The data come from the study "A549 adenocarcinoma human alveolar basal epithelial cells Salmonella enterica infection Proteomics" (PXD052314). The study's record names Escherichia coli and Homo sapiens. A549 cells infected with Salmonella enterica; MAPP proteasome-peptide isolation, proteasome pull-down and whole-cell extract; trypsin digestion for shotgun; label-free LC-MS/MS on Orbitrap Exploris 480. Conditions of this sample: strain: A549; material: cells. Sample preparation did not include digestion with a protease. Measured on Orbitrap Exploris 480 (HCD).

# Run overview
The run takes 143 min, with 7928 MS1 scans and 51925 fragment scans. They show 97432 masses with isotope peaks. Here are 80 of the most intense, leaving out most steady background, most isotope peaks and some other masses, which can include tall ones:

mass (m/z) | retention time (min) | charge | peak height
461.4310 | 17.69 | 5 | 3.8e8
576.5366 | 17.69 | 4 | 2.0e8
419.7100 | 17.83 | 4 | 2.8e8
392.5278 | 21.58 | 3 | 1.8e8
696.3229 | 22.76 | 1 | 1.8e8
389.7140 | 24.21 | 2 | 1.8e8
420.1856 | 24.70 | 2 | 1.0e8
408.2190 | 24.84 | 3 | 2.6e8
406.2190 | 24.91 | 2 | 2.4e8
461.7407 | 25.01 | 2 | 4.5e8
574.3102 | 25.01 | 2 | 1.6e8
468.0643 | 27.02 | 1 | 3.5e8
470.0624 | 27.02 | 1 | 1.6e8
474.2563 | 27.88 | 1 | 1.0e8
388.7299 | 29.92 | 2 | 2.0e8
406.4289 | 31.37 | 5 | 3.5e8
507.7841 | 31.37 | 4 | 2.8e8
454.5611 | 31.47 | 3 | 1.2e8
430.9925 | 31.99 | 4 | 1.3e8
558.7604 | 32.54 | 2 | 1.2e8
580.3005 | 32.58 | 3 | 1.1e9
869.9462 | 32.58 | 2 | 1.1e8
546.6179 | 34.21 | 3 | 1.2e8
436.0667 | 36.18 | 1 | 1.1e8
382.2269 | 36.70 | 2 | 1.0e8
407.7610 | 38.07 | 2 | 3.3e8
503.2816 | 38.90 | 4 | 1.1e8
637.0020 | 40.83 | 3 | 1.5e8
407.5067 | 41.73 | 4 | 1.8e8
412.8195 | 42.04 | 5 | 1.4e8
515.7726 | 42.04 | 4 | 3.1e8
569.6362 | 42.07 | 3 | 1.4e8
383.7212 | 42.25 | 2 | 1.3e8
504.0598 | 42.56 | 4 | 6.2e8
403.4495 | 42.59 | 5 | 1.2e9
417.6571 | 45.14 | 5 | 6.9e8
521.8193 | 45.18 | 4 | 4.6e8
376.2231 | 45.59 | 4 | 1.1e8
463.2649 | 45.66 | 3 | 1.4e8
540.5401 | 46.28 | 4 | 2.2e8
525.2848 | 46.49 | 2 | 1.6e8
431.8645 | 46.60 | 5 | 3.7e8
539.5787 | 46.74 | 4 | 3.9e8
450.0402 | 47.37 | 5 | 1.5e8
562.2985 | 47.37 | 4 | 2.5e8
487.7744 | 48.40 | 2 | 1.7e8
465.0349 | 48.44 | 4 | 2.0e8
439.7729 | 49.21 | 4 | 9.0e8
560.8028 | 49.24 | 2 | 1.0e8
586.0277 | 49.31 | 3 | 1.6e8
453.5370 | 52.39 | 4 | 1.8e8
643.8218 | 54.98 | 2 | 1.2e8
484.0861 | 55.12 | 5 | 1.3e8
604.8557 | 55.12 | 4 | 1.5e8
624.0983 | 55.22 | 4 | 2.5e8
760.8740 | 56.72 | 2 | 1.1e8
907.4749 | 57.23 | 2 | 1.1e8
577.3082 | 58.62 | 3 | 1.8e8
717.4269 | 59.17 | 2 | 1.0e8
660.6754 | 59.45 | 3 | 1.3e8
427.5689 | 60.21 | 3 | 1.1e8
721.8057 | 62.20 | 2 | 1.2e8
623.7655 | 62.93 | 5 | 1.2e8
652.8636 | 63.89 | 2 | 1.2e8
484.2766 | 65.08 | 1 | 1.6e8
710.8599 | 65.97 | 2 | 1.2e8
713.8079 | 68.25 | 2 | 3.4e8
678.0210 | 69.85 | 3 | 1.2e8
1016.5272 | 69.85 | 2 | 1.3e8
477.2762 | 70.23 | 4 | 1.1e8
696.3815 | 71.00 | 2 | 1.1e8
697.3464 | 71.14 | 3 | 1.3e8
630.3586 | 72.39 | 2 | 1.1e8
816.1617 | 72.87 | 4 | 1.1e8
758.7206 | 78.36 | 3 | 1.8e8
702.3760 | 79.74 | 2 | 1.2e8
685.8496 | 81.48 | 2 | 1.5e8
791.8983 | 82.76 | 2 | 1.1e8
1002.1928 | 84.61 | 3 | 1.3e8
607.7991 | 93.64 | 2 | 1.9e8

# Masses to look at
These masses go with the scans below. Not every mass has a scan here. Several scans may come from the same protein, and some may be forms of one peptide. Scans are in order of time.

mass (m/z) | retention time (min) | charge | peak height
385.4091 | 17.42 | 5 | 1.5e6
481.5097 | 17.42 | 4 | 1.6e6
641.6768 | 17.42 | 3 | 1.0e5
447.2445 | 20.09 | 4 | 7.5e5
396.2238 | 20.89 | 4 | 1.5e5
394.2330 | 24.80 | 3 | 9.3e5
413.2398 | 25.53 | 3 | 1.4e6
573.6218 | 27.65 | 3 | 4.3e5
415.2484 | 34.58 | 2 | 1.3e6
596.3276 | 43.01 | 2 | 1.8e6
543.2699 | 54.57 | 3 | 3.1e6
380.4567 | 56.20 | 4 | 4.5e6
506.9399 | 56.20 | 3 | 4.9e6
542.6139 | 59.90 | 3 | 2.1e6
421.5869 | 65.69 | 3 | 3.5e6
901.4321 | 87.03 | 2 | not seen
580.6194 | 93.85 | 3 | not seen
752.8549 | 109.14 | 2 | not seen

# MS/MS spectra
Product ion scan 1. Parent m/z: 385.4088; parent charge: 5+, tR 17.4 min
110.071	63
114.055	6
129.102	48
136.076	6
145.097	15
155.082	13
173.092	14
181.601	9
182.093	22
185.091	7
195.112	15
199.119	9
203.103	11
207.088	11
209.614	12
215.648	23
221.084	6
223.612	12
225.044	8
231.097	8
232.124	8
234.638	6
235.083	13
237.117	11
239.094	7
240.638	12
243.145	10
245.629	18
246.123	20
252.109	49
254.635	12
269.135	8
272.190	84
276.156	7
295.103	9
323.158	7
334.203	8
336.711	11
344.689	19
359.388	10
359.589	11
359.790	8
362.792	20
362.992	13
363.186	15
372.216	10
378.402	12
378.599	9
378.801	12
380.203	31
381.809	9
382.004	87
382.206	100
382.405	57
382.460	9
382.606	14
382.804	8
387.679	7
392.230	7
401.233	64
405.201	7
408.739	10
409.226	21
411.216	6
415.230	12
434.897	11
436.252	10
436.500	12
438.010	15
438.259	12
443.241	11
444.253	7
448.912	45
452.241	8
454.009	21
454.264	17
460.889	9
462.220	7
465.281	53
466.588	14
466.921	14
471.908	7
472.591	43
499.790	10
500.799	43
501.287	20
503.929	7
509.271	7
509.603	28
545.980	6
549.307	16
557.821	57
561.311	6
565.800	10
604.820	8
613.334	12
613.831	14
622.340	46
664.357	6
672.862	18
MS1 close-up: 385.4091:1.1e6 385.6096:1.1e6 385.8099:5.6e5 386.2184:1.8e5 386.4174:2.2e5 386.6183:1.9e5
Peaks accounted for:
- 272.190: y4²⁺
- 336.711: y5²⁺ +E
- 401.233: y6²⁺ +E
- 465.281: y7²⁺ +K
- 500.799: y8²⁺ +A
- 334.203: y8³⁺
- 557.821: y9²⁺ +N
- 372.216: y9³⁺
- 622.340: y10²⁺ +E
- 415.230: y10³⁺
- 672.862: y11²⁺ +T
- 448.912: y11³⁺
- 472.591: y12³⁺ +A
- 252.109: b2 +HN
- 380.203: b3 +K
- 254.635: b4²⁺ +Q
- 405.201: b7²⁺ +ATE
- 462.220: b8²⁺ +N
- 460.889: b12³⁺
- 392.230: y6-H2O²⁺
- 549.307: y9-NH3²⁺
- 613.334: y10-H2O²⁺
- 613.831: y10-NH3²⁺
- 664.357: y11-NH3²⁺
- 235.083: b2-NH3
- 181.601: b3-H2O²⁺
- 182.093: b3-NH3²⁺
- 245.629: b4-H2O²⁺
- 246.123: b4-NH3²⁺
- 381.809: prec-H2O⁵⁺
- 382.004: prec-NH3⁵⁺
- 145.097: internal AT-CO
- 155.082: internal AT-H2O
- 173.092: internal AT
- 203.103: internal TE-CO
- 231.097: internal TE
- 243.145: internal NK
- 110.071: immonium H
- 382.206: prec-NH3⁵⁺+i
- 382.405: prec-NH3⁵⁺+2i
- 382.606: prec-NH3⁵⁺+3i
Candidates, best first:
1. HNKQATENAKEEVRRI (very high)
Protein: Elongation factor 1-gamma (EEF1G, P26641)

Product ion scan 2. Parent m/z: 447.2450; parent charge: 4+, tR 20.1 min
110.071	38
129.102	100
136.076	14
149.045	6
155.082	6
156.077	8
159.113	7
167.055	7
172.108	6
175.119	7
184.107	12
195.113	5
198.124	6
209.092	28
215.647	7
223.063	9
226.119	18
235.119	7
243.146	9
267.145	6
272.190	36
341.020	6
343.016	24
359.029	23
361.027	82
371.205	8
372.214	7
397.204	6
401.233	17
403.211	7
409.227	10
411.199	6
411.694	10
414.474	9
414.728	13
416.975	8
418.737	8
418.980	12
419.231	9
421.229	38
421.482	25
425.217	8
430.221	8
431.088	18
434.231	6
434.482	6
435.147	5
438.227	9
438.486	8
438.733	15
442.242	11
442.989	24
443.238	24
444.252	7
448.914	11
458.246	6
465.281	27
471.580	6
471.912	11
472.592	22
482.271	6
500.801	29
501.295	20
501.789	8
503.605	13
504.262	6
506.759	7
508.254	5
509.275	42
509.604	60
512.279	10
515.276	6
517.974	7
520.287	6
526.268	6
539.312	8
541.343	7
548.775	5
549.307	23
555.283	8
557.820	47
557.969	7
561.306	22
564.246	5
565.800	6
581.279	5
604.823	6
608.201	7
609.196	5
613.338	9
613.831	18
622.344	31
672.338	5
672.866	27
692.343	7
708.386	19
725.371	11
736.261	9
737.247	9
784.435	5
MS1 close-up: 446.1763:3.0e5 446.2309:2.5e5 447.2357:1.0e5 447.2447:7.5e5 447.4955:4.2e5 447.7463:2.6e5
Compared with scan 1, this peptide measures about 137.06 Da lighter. Shared peaks include scan 1's y7²⁺, y8²⁺, y9²⁺, y9³⁺, y10²⁺, y11²⁺, y11³⁺ and y12³⁺. Shifted by that mass: scan 1's b3 to 243.146 (b2 here).
Peaks accounted for:
- 272.190: y4²⁺
- 401.233: y6²⁺ +EE
- 465.281: y7²⁺ +K
- 500.801: y8²⁺ +A
- 557.820: y9²⁺ +N
- 372.214: y9³⁺
- 622.344: y10²⁺ +E
- 672.866: y11²⁺ +T
- 448.914: y11³⁺
- 708.386: y12²⁺ +A
- 472.592: y12³⁺
- 515.276: y13³⁺ +Q
- 418.737: y14⁴⁺ +K
- 243.146: b2 +NK
- 371.205: b3 +Q
- 442.242: b4 +A
- 672.338: b6 +TE
- 784.435: y6-NH3
- 549.307: y9-NH3²⁺
- 613.338: y10-H2O²⁺
- 613.831: y10-NH3²⁺
- 226.119: b2-NH3
- 425.217: b4-NH3
- 526.268: b5-NH3
- 548.775: b10-H2O²⁺
- 442.989: prec-NH3⁴⁺
- 443.238: prec-NH3⁴⁺+i
Candidates, best first:
1. NKQATENAKEEVRRI (very high)
Protein: Elongation factor 1-gamma (EEF1G, P26641)

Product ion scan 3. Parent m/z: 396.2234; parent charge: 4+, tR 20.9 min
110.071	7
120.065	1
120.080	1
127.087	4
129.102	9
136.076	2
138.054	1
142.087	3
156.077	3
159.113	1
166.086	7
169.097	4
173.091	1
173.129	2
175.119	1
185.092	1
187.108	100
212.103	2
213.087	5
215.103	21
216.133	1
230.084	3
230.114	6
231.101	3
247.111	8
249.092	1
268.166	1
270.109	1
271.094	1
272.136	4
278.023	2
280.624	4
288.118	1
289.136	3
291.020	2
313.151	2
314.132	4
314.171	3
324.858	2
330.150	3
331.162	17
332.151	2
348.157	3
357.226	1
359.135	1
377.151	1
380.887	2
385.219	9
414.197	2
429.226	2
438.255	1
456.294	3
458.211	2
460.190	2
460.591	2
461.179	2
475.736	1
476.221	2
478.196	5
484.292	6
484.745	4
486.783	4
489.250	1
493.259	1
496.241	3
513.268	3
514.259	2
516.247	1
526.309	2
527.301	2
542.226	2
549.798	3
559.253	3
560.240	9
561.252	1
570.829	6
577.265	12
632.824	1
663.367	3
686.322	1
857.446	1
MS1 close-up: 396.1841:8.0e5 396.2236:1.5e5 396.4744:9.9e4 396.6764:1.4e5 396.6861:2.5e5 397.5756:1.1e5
Peaks accounted for:
- 156.077: y1 +H
- 526.309: y4 +TRL
- 663.367: y5 +H
- 857.446: y7 +GH
- 429.226: y7²⁺
- 493.259: y8²⁺ +Q
- 549.798: y9²⁺ +L
- 272.136: b2 +RD
- 385.219: b3 +L
- 484.292: b4 +V
- 484.745: y8-NH3²⁺
- 357.226: a3
- 456.294: a4
- 110.071: immonium H
Candidates, best first:
1. RDLVLQGHHTRLH (high)
Protein: L-fucose kinase (FCSK, Q8N0W3)

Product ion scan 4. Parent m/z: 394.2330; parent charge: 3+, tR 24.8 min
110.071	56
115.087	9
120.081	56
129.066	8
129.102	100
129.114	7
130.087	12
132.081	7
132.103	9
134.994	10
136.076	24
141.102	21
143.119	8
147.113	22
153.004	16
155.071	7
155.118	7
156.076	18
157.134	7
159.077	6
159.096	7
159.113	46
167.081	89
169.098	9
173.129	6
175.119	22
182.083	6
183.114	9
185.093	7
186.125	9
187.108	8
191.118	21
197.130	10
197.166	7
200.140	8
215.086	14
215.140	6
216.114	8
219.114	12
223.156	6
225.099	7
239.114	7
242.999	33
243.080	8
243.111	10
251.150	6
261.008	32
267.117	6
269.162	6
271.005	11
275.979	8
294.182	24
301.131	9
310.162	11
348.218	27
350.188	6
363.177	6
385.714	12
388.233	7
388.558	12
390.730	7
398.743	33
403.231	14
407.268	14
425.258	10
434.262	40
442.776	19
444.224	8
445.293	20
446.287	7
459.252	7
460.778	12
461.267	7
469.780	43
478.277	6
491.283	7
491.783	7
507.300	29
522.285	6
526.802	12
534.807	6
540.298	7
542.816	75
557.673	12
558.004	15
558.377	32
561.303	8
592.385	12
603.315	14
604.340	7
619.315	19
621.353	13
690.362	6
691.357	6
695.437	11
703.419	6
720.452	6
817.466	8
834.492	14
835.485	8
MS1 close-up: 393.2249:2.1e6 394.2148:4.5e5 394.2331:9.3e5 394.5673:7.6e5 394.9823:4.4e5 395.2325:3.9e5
Peaks accounted for:
- 147.113: y1 +K
- 294.182: y2 +F
- 407.268: y3 +I
- 592.385: y5 +GK
- 720.452: y6 +Q
- 834.492: y7 +N
- 491.283: y8²⁺ +F
- 526.802: y9²⁺ +A
- 200.140: b2 +KA
- 129.102: y1-H2O
- 130.087: y1-NH3
- 703.419: y6-NH3
- 817.466: y7-NH3
- 183.114: b2-NH3
- 444.224: b4-NH3
- 388.233: prec-H2O³⁺
- 388.558: prec-NH3³⁺
- 120.081: immonium F
- 491.783: y8²⁺+i
Candidates, best first:
1. KAFNQGKIFK (very high)
Protein: Elongation factor 1-gamma (EEF1G, P26641)

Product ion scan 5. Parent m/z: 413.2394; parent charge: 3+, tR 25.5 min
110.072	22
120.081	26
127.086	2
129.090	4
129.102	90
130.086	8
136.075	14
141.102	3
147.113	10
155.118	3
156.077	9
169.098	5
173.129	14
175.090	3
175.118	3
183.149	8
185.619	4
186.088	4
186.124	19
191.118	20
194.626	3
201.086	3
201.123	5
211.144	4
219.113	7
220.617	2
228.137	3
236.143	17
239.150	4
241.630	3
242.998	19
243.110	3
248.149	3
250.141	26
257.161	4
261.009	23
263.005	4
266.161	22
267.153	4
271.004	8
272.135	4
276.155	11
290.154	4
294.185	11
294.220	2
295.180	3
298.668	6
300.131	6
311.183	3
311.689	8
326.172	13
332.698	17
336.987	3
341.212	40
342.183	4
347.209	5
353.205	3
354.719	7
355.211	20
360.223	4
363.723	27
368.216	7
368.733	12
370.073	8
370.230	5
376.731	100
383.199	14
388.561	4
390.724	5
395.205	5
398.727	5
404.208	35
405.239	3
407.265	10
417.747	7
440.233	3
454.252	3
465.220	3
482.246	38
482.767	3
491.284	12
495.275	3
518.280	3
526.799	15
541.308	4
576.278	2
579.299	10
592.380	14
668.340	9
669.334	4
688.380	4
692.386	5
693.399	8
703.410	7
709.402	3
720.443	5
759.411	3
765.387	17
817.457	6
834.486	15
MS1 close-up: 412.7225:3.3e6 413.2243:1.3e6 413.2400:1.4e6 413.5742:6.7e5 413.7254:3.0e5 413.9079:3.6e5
Relative to scan 4, this peptide measures about 57.02 Da heavier. Recurring here: scan 4's y1, y2, y3, y5, y6, y7, y8²⁺ and y9²⁺. Moved by the same mass: scan 4's b2 to 257.161 (b3 here).
Peaks accounted for:
- 147.113: y1 +K
- 294.185: y2 +F
- 407.265: y3 +I
- 592.380: y5 +GK
- 720.443: y6 +Q
- 834.486: y7 +N
- 417.747: y7²⁺
- 491.284: y8²⁺ +F
- 526.799: y9²⁺ +A
- 186.124: b2 +GK
- 257.161: b3 +A
- 518.280: b5 +FN
- 129.102: y1-H2O
- 130.086: y1-NH3
- 703.410: y6-NH3
- 817.457: y7-NH3
- 482.767: y8-NH3²⁺
- 169.098: b2-NH3
- 239.150: b3-H2O
- 120.081: b3-H2O²⁺
Candidates, best first:
1. GKAFNQGKIFK (very high)
Protein: Elongation factor 1-gamma (EEF1G, P26641)

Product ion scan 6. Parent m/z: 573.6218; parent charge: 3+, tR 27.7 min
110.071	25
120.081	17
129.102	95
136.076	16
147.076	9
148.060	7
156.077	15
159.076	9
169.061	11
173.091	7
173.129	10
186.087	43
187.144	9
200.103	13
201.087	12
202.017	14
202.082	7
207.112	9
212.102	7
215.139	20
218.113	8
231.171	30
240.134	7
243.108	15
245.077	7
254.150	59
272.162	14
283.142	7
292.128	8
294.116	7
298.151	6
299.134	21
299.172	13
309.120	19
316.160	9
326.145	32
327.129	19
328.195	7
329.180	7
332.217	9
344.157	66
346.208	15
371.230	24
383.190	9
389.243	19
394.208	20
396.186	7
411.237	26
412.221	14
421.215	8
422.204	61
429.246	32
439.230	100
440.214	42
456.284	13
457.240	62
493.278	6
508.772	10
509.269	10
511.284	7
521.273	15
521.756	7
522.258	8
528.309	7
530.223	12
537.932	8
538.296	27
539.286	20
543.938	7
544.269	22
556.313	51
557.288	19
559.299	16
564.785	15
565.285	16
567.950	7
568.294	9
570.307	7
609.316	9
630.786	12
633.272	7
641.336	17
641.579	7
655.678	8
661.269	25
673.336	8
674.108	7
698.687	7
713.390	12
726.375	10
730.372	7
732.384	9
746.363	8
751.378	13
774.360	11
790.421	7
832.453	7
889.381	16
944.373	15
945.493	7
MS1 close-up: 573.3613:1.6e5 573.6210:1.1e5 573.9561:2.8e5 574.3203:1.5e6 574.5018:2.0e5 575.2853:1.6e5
Peaks accounted for:
- 218.113: y2 +QA
- 346.208: y3 +K
- 945.493: y8
- 530.223: b5
- 661.269: b6 +M
- 774.360: b7 +I
- 889.381: b8 +D
- 630.786: b11²⁺ +KNE
- 751.378: b13²⁺ +LK
- 200.103: y2-H2O
- 201.087: y2-NH3
- 328.195: y3-H2O
- 329.180: y3-NH3
- 521.273: y9-NH3²⁺
- 633.272: a6
- 746.363: a7
- 567.950: prec-NH3³⁺
Candidates, best first:
1. RDNSGMIDKNELKQA (high)
Protein: Programmed cell death protein 6 (PDCD6, O75340)

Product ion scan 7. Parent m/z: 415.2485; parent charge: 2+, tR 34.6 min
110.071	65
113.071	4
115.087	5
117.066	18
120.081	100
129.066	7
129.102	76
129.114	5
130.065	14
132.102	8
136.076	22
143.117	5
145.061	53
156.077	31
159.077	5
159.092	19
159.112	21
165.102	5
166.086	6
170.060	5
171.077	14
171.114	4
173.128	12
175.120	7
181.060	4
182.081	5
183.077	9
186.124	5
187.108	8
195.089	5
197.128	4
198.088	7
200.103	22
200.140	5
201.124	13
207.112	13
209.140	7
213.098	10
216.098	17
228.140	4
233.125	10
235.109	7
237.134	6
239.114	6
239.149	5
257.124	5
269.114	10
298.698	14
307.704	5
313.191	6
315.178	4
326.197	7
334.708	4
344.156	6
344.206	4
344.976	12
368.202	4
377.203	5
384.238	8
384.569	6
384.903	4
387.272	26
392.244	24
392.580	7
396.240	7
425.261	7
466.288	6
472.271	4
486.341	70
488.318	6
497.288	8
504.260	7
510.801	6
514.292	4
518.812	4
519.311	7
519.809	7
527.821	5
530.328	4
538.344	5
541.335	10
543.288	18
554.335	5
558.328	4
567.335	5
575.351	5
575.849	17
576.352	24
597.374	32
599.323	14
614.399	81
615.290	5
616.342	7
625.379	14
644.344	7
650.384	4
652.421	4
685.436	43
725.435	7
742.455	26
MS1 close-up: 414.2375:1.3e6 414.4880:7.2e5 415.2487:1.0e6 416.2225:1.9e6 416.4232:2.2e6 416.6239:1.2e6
Peaks accounted for:
- 132.102: y1 +L
- 387.272: y3 +RV
- 486.341: y4 +V
- 614.399: y5 +Q
- 307.704: y5²⁺
- 685.436: y6 +A
- 742.455: y7 +G
- 145.061: b2 +SG
- 216.098: b3 +A
- 344.156: b4 +Q
- 599.323: b6 +VR
- 597.374: y5-NH3
- 334.708: y6-NH3²⁺
- 725.435: y7-NH3
- 198.088: b3-H2O
- 117.066: a2
- 257.124: internal GAQ
- 384.238: internal QVR
- 129.114: immonium R
Candidates, best first:
1. SGAQVRVL (very high)
Protein: Elongation factor 1-gamma (EEF1G, P26641)

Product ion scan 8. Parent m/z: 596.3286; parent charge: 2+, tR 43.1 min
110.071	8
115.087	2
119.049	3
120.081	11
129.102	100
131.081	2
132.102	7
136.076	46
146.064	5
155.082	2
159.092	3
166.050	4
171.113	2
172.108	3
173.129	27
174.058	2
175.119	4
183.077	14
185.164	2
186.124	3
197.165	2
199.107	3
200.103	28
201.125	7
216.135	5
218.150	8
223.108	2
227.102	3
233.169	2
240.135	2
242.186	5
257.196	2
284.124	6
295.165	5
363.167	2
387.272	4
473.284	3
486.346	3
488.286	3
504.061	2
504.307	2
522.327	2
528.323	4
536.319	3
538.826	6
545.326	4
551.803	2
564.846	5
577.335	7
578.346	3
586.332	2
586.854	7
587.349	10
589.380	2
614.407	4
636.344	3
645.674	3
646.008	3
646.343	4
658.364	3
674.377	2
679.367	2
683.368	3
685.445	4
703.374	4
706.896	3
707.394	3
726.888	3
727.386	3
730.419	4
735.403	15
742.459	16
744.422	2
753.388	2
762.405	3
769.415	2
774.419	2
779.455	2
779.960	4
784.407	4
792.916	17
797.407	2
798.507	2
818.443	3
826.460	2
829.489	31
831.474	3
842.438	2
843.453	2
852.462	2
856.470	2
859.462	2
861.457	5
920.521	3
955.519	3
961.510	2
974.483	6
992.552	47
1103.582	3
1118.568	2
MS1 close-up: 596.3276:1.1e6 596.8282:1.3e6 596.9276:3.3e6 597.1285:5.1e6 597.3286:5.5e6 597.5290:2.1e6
Against scan 7, this peptide measures about 362.16 Da heavier. Recurring here: scan 7's y1, y3, y4 and y7.
Peaks accounted for:
- 132.102: y1 +L
- 387.272: y3 +RV
- 486.346: y4 +V
- 742.459: y7 +GAQ
- 829.489: y8 +S
- 992.552: y9 +Y
- 200.103: b2 +AQ
- 363.167: b3 +Y
- 1103.582: y10-NH3
- 551.803: y10-H2O²⁺
- 183.077: b2-NH3
- 172.108: a2
- 136.076: immonium Y
Candidates, best first:
1. AQYSGAQVRVL (very high)
Protein: Elongation factor 1-gamma (EEF1G, P26641)

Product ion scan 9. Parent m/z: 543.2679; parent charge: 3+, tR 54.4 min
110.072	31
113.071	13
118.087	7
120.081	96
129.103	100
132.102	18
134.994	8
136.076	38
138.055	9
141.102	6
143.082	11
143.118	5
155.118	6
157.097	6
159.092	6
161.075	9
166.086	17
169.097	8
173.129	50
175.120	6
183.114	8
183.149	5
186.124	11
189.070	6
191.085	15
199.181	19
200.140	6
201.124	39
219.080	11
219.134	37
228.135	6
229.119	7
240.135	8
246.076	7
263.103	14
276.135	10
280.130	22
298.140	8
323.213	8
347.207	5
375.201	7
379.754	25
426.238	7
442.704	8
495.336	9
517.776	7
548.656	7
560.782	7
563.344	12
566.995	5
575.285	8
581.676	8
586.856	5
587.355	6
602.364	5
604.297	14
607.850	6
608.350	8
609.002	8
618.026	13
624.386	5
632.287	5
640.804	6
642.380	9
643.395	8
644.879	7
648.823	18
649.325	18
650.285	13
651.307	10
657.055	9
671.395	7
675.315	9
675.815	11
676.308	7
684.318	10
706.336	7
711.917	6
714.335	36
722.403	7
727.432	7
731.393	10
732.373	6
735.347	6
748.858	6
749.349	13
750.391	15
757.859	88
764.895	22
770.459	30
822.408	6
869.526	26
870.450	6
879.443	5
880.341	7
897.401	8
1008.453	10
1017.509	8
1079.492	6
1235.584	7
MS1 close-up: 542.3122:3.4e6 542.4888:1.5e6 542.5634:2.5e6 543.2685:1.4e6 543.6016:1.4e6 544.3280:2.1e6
Peaks accounted for:
- 166.086: y1 +F
- 280.130: y2 +N
- 375.201: y7²⁺
- 517.776: y9²⁺ +RE
- 575.285: y10²⁺ +D
- 648.823: y11²⁺ +F
- 714.335: y12²⁺ +M
- 757.859: y13²⁺ +S
- 201.124: b2 +IS
- 263.103: y2-NH3
- 732.373: y7-NH3
- 1017.509: y9-NH3
- 748.858: y13-H2O²⁺
- 749.349: y13-NH3²⁺
- 183.114: b2-H2O
- 173.129: a2
- 228.135: internal AGV
- 120.081: immonium F
- 649.325: y11²⁺+i
Candidates, best first:
1. ISMFDRENKAGVNF (very high)
Protein: Programmed cell death protein 6 (PDCD6, O75340)

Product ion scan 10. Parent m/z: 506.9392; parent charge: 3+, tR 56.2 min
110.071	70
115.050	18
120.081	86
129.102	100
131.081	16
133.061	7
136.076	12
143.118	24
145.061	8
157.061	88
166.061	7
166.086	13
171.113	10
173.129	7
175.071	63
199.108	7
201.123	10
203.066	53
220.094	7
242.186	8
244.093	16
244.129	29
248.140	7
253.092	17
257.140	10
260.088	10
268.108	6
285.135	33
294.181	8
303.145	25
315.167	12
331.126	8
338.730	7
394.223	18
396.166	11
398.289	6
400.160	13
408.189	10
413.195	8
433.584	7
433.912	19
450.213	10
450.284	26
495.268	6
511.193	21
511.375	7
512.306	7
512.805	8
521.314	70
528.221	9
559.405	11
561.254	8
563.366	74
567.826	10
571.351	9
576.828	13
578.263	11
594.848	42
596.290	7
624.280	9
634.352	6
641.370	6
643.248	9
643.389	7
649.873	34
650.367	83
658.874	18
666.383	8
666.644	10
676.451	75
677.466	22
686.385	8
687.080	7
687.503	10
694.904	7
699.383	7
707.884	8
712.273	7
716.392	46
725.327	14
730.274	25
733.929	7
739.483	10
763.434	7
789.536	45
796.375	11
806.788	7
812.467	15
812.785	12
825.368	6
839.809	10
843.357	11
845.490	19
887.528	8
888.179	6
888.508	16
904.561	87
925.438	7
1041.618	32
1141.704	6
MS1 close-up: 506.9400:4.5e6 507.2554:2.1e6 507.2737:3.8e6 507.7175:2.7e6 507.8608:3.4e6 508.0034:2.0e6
Peaks accounted for:
- 166.086: y1 +F
- 294.181: y2 +K
- 450.284: y3 +R
- 563.366: y4 +I
- 676.451: y5 +L
- 338.730: y5²⁺
- 789.536: y6 +I
- 904.561: y7 +D
- 1041.618: y8 +H
- 521.314: y8²⁺
- 594.848: y9²⁺ +F
- 658.874: y10²⁺ +Q
- 716.392: y11²⁺ +D
- 203.066: b2 +SD
- 331.126: b3 +Q
- 730.274: b6 +FHD
- 843.357: b7 +I
- 887.528: y7-NH3
- 512.306: y8-H2O²⁺
- 512.805: y8-NH3²⁺
- 649.873: y10-H2O²⁺
- 650.367: y10-NH3²⁺
- 707.884: y11-NH3²⁺
- 712.273: b6-H2O
- 175.071: a2
- 244.093: internal DQ
- 253.092: internal HD
- 257.140: internal FH-CO
- 285.135: internal FH
- 398.289: internal IRK
- 400.160: internal FHD
- 413.195: internal QFH
- 511.375: internal LIRK
- 528.221: internal DQFH
- 110.071: immonium H
- 120.081: immonium F
Candidates, best first:
1. SDQFHDILIRKF (very high)
Protein: Programmed cell death protein 6 (PDCD6, O75340)

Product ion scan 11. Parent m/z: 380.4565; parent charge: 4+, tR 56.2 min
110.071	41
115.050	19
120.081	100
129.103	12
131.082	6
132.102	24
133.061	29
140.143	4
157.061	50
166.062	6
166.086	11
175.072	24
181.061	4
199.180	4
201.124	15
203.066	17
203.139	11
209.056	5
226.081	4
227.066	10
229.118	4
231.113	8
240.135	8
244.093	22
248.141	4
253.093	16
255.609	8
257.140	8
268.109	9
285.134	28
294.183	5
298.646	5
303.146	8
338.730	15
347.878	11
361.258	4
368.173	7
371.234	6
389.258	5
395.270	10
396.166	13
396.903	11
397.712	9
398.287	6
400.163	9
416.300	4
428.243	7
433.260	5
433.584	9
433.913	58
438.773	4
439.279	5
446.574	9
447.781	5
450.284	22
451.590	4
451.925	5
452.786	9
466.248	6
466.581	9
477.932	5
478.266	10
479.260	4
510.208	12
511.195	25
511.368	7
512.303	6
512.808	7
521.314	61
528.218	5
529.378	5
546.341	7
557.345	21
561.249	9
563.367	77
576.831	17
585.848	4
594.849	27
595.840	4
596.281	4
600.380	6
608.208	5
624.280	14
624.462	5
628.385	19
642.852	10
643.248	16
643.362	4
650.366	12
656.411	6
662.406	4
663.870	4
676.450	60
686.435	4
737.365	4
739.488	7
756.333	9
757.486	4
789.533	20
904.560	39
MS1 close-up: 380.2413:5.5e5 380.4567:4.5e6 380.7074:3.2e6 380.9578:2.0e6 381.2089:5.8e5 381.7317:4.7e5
The same neutral mass as scan 10, in a different charge state and at about the same time. Shared peaks include that scan's y3, y4, y5, y5²⁺, y6, y7, y8²⁺ and y9²⁺.
Peaks accounted for:
- 166.086: y1 +F
- 294.183: y2 +K
- 450.284: y3 +R
- 563.367: y4 +I
- 676.450: y5 +L
- 338.730: y5²⁺
- 789.533: y6 +I
- 395.270: y6²⁺
- 904.560: y7 +D
- 452.786: y7²⁺
- 521.314: y8²⁺ +H
- 347.878: y8³⁺
- 594.849: y9²⁺ +F
- 396.903: y9³⁺
- 477.932: y11³⁺ +DQ
- 203.066: b2 +SD
- 433.260: y3-NH3
- 546.341: y4-NH3
- 512.303: y8-H2O²⁺
- 512.808: y8-NH3²⁺
- 585.848: y9-H2O²⁺
- 650.366: y10-NH3²⁺
- 175.072: a2
- 201.124: internal DI-CO
- 229.118: internal DI
- 244.093: internal DQ
- 253.093: internal HD
- 257.140: internal FH-CO
- 285.134: internal FH
- 398.287: internal IRK
- 400.163: internal FHD
- 479.260: internal HDIL
- 511.368: internal LIRK
- 528.218: internal DQFH
- 110.071: immonium H
- 120.081: immonium F
Candidates, best first:
1. SDQFHDILIRKF (very high)
Protein: Programmed cell death protein 6 (PDCD6, O75340)

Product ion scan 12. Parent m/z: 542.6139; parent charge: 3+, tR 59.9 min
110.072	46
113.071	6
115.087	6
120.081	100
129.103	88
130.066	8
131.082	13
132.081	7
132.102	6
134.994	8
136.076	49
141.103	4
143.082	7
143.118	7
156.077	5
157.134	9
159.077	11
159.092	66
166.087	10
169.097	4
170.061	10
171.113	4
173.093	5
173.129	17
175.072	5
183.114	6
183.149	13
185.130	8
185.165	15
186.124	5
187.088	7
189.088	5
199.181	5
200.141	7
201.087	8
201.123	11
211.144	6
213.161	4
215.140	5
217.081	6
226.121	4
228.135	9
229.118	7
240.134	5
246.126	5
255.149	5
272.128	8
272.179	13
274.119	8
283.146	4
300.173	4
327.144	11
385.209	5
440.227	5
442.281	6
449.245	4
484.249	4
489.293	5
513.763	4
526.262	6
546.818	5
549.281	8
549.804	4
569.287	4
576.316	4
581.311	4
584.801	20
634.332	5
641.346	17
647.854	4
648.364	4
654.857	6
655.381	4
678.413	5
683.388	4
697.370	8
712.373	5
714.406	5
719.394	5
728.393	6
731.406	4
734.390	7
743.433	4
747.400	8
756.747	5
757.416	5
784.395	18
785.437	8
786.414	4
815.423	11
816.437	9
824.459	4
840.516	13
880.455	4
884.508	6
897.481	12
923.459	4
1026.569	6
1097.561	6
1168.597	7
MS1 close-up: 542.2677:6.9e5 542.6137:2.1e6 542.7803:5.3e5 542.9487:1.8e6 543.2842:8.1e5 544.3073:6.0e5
Peaks accounted for:
- 440.227: y4
- 697.370: y6 +KE
- 784.395: y7 +S
- 897.481: y8 +L
- 449.245: y8²⁺
- 513.763: y9²⁺ +E
- 1097.561: y10 +A
- 549.281: y10²⁺
- 1168.597: y11 +A
- 584.801: y11²⁺
- 641.346: y12²⁺ +L
- 734.390: y13²⁺ +W
- 159.077: b2 +AS
- 228.135: y2-H2O
- 229.118: y2-NH3
- 880.455: y8-NH3
- 327.144: b3-H2O
- 131.082: a2
- 385.209: internal LAAE
- 110.072: immonium H
- 159.092: immonium W
Candidates, best first:
1. ASWLAAELSKEGHQV (very high)
Protein: ATP-dependent RNA helicase DDX19A (DDX19A, Q9NUU7) (or a close relative)

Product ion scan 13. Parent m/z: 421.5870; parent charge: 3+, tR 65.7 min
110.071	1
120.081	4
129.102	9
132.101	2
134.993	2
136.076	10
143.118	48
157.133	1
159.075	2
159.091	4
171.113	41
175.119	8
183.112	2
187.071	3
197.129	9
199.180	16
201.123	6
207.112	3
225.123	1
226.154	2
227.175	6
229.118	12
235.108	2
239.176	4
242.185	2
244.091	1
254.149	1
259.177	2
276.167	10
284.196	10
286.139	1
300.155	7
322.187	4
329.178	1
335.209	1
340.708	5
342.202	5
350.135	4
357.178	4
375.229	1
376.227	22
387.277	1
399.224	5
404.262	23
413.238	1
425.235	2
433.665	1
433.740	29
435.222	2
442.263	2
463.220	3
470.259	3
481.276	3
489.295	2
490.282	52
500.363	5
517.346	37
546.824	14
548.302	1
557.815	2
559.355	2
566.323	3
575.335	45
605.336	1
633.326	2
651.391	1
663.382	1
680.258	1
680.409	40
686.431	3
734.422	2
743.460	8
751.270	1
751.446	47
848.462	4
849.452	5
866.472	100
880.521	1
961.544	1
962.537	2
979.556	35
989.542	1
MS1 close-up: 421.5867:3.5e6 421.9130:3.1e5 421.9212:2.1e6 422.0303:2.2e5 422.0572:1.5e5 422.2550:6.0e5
Peaks accounted for:
- 175.119: y1 +R
- 276.167: y2 +T
- 404.262: y3 +K
- 517.346: y4 +L
- 259.177: y4²⁺
- 680.409: y5 +Y
- 340.708: y5²⁺
- 751.446: y6 +A
- 376.227: y6²⁺
- 866.472: y7 +D
- 433.740: y7²⁺
- 979.556: y8 +L
- 490.282: y8²⁺
- 546.824: y9²⁺ +L
- 575.335: y10²⁺ +G
- 171.113: b2 +LG
- 284.196: b3 +L
- 663.382: y5-NH3
- 734.422: y6-NH3
- 848.462: y7-H2O
- 849.452: y7-NH3
- 961.544: y8-H2O
- 962.537: y8-NH3
- 481.276: y8-H2O²⁺
- 143.118: a2
- 159.075: internal DA-CO
- 187.071: internal DA
- 199.180: internal LL-CO
- 201.123: internal LD-CO
- 207.112: internal AY-CO
- 227.175: internal LL
- 229.118: internal LD
- 235.108: internal AY
- 242.185: internal LK
- 300.155: internal LDA
- 342.202: internal LLD
- 350.135: internal DAY
- 399.224: internal GLLD
- 413.238: internal LLDA
- 463.220: internal LDAY
- 136.076: immonium Y
Candidates, best first:
1. LGLLDAYLKTR (very high)
Protein: Elongation factor 1-gamma (EEF1G, P26641)

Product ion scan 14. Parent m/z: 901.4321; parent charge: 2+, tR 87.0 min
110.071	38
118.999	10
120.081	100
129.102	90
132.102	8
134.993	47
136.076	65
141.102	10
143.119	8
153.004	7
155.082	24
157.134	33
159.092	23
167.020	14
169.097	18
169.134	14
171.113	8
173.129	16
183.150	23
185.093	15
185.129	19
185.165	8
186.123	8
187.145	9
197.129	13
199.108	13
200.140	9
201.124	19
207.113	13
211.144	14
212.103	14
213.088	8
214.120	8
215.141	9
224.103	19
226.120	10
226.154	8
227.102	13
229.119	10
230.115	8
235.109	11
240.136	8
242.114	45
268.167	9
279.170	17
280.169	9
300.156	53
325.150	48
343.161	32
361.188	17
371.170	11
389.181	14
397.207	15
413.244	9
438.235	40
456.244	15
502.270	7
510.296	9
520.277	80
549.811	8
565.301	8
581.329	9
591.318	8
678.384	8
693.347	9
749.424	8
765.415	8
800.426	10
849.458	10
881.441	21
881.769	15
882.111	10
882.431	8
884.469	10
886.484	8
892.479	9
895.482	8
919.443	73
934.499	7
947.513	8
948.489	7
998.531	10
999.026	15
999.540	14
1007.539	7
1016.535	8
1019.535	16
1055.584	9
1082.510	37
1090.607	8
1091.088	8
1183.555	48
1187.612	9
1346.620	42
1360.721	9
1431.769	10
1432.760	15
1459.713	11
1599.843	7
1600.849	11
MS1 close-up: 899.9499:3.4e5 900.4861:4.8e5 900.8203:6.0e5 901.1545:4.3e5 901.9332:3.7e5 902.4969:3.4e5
Peaks accounted for:
- 693.347: y5
- 919.443: y7 +PE
- 1082.510: y8 +Y
- 1183.555: y9 +T
- 1346.620: y10 +Y
- 1459.713: y11 +L
- 185.093: b2 +(+42.01)-AA
- 242.114: b3 +G
- 343.161: b4 +T
- 456.244: b5 +L
- 224.103: b3-H2O
- 325.150: b4-H2O
- 438.235: b5-H2O
- 214.120: a3
- 212.103: internal AGT-H2O
- 230.115: internal AGT
- 120.081: immonium F
- 136.076: immonium Y
- 159.092: immonium W
Candidates, best first:
1. (+42.01)-AAGTLYTYPENWRAF (very high)
Protein: Elongation factor 1-gamma (EEF1G, P26641)

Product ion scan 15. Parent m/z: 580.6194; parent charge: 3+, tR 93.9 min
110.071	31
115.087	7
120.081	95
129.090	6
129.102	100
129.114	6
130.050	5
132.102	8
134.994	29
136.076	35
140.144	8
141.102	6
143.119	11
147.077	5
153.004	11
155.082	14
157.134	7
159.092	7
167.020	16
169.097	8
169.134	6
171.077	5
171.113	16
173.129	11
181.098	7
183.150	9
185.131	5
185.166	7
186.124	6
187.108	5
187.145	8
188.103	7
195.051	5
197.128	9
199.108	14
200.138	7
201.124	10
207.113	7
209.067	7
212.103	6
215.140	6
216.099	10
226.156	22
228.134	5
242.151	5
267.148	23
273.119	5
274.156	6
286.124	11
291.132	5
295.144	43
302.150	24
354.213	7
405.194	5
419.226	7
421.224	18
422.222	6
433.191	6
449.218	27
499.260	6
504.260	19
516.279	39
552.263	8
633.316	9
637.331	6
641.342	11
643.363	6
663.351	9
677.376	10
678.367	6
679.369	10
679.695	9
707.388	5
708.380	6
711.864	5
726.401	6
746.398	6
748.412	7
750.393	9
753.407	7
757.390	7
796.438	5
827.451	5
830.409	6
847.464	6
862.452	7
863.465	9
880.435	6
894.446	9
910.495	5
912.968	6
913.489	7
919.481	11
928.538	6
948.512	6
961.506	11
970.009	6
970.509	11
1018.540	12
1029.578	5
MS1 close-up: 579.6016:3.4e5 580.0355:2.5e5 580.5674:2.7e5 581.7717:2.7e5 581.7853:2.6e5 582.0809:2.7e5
Peaks accounted for: none made
Candidates, best first: unknown

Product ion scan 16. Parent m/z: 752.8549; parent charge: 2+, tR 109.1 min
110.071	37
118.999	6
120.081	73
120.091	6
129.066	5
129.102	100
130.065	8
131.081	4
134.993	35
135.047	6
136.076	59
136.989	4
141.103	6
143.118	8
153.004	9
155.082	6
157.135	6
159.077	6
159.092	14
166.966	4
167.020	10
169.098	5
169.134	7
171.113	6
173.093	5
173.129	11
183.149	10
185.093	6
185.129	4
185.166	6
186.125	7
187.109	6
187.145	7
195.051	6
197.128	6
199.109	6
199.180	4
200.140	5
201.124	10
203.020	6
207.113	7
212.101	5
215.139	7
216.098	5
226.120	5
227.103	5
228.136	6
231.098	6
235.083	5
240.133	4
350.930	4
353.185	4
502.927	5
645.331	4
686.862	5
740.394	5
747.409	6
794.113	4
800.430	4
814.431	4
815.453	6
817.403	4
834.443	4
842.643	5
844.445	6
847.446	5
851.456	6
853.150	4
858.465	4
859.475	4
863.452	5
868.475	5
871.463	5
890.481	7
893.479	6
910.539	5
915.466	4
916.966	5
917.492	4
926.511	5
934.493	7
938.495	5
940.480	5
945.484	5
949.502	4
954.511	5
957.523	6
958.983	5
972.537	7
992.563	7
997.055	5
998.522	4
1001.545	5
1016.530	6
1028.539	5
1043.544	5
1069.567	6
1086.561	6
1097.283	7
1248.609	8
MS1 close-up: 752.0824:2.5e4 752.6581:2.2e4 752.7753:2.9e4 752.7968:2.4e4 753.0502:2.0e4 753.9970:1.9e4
Peaks accounted for: none made
Candidates, best first: no confident match

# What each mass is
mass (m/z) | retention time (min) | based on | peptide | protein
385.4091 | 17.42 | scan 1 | HNKQATENAKEEVRRI | EEF1G
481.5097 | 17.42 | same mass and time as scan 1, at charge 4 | HNKQATENAKEEVRRI | EEF1G
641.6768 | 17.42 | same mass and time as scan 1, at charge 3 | HNKQATENAKEEVRRI | EEF1G
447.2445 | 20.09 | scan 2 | NKQATENAKEEVRRI | EEF1G
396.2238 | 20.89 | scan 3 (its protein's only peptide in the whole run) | RDLVLQGHHTRLH | FCSK (rests on one peptide)
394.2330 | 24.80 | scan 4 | KAFNQGKIFK | EEF1G
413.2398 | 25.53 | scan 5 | GKAFNQGKIFK | EEF1G
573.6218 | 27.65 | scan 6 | RDNSGMIDKNELKQA | PDCD6
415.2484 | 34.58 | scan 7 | SGAQVRVL | EEF1G
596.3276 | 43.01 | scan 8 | AQYSGAQVRVL | EEF1G
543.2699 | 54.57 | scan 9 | ISMFDRENKAGVNF | PDCD6
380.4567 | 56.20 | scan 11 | SDQFHDILIRKF | PDCD6
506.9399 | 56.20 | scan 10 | SDQFHDILIRKF | PDCD6
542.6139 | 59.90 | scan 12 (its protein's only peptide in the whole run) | ASWLAAELSKEGHQV | DDX19A (or a close relative) (rests on one peptide)
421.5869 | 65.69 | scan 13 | LGLLDAYLKTR | EEF1G
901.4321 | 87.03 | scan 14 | (+42.01)-AAGTLYTYPENWRAF | EEF1G
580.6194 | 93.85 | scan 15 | unknown | -
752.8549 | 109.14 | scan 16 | unknown | -

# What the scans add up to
- Scans 1, 2, 4, 5, 7, 8, 13 and 14: 8 peptides of Elongation factor 1-gamma (EEF1G, P26641). These scans cover residues 2-16, 22-32, 123-149 and 427-437 of its 437 residues.
- Scans 6, 9, 10 and 11: 3 peptides of Programmed cell death protein 6 (PDCD6, O75340). These scans cover residues 69-82, 104-118 and 127-138 of its 191 residues.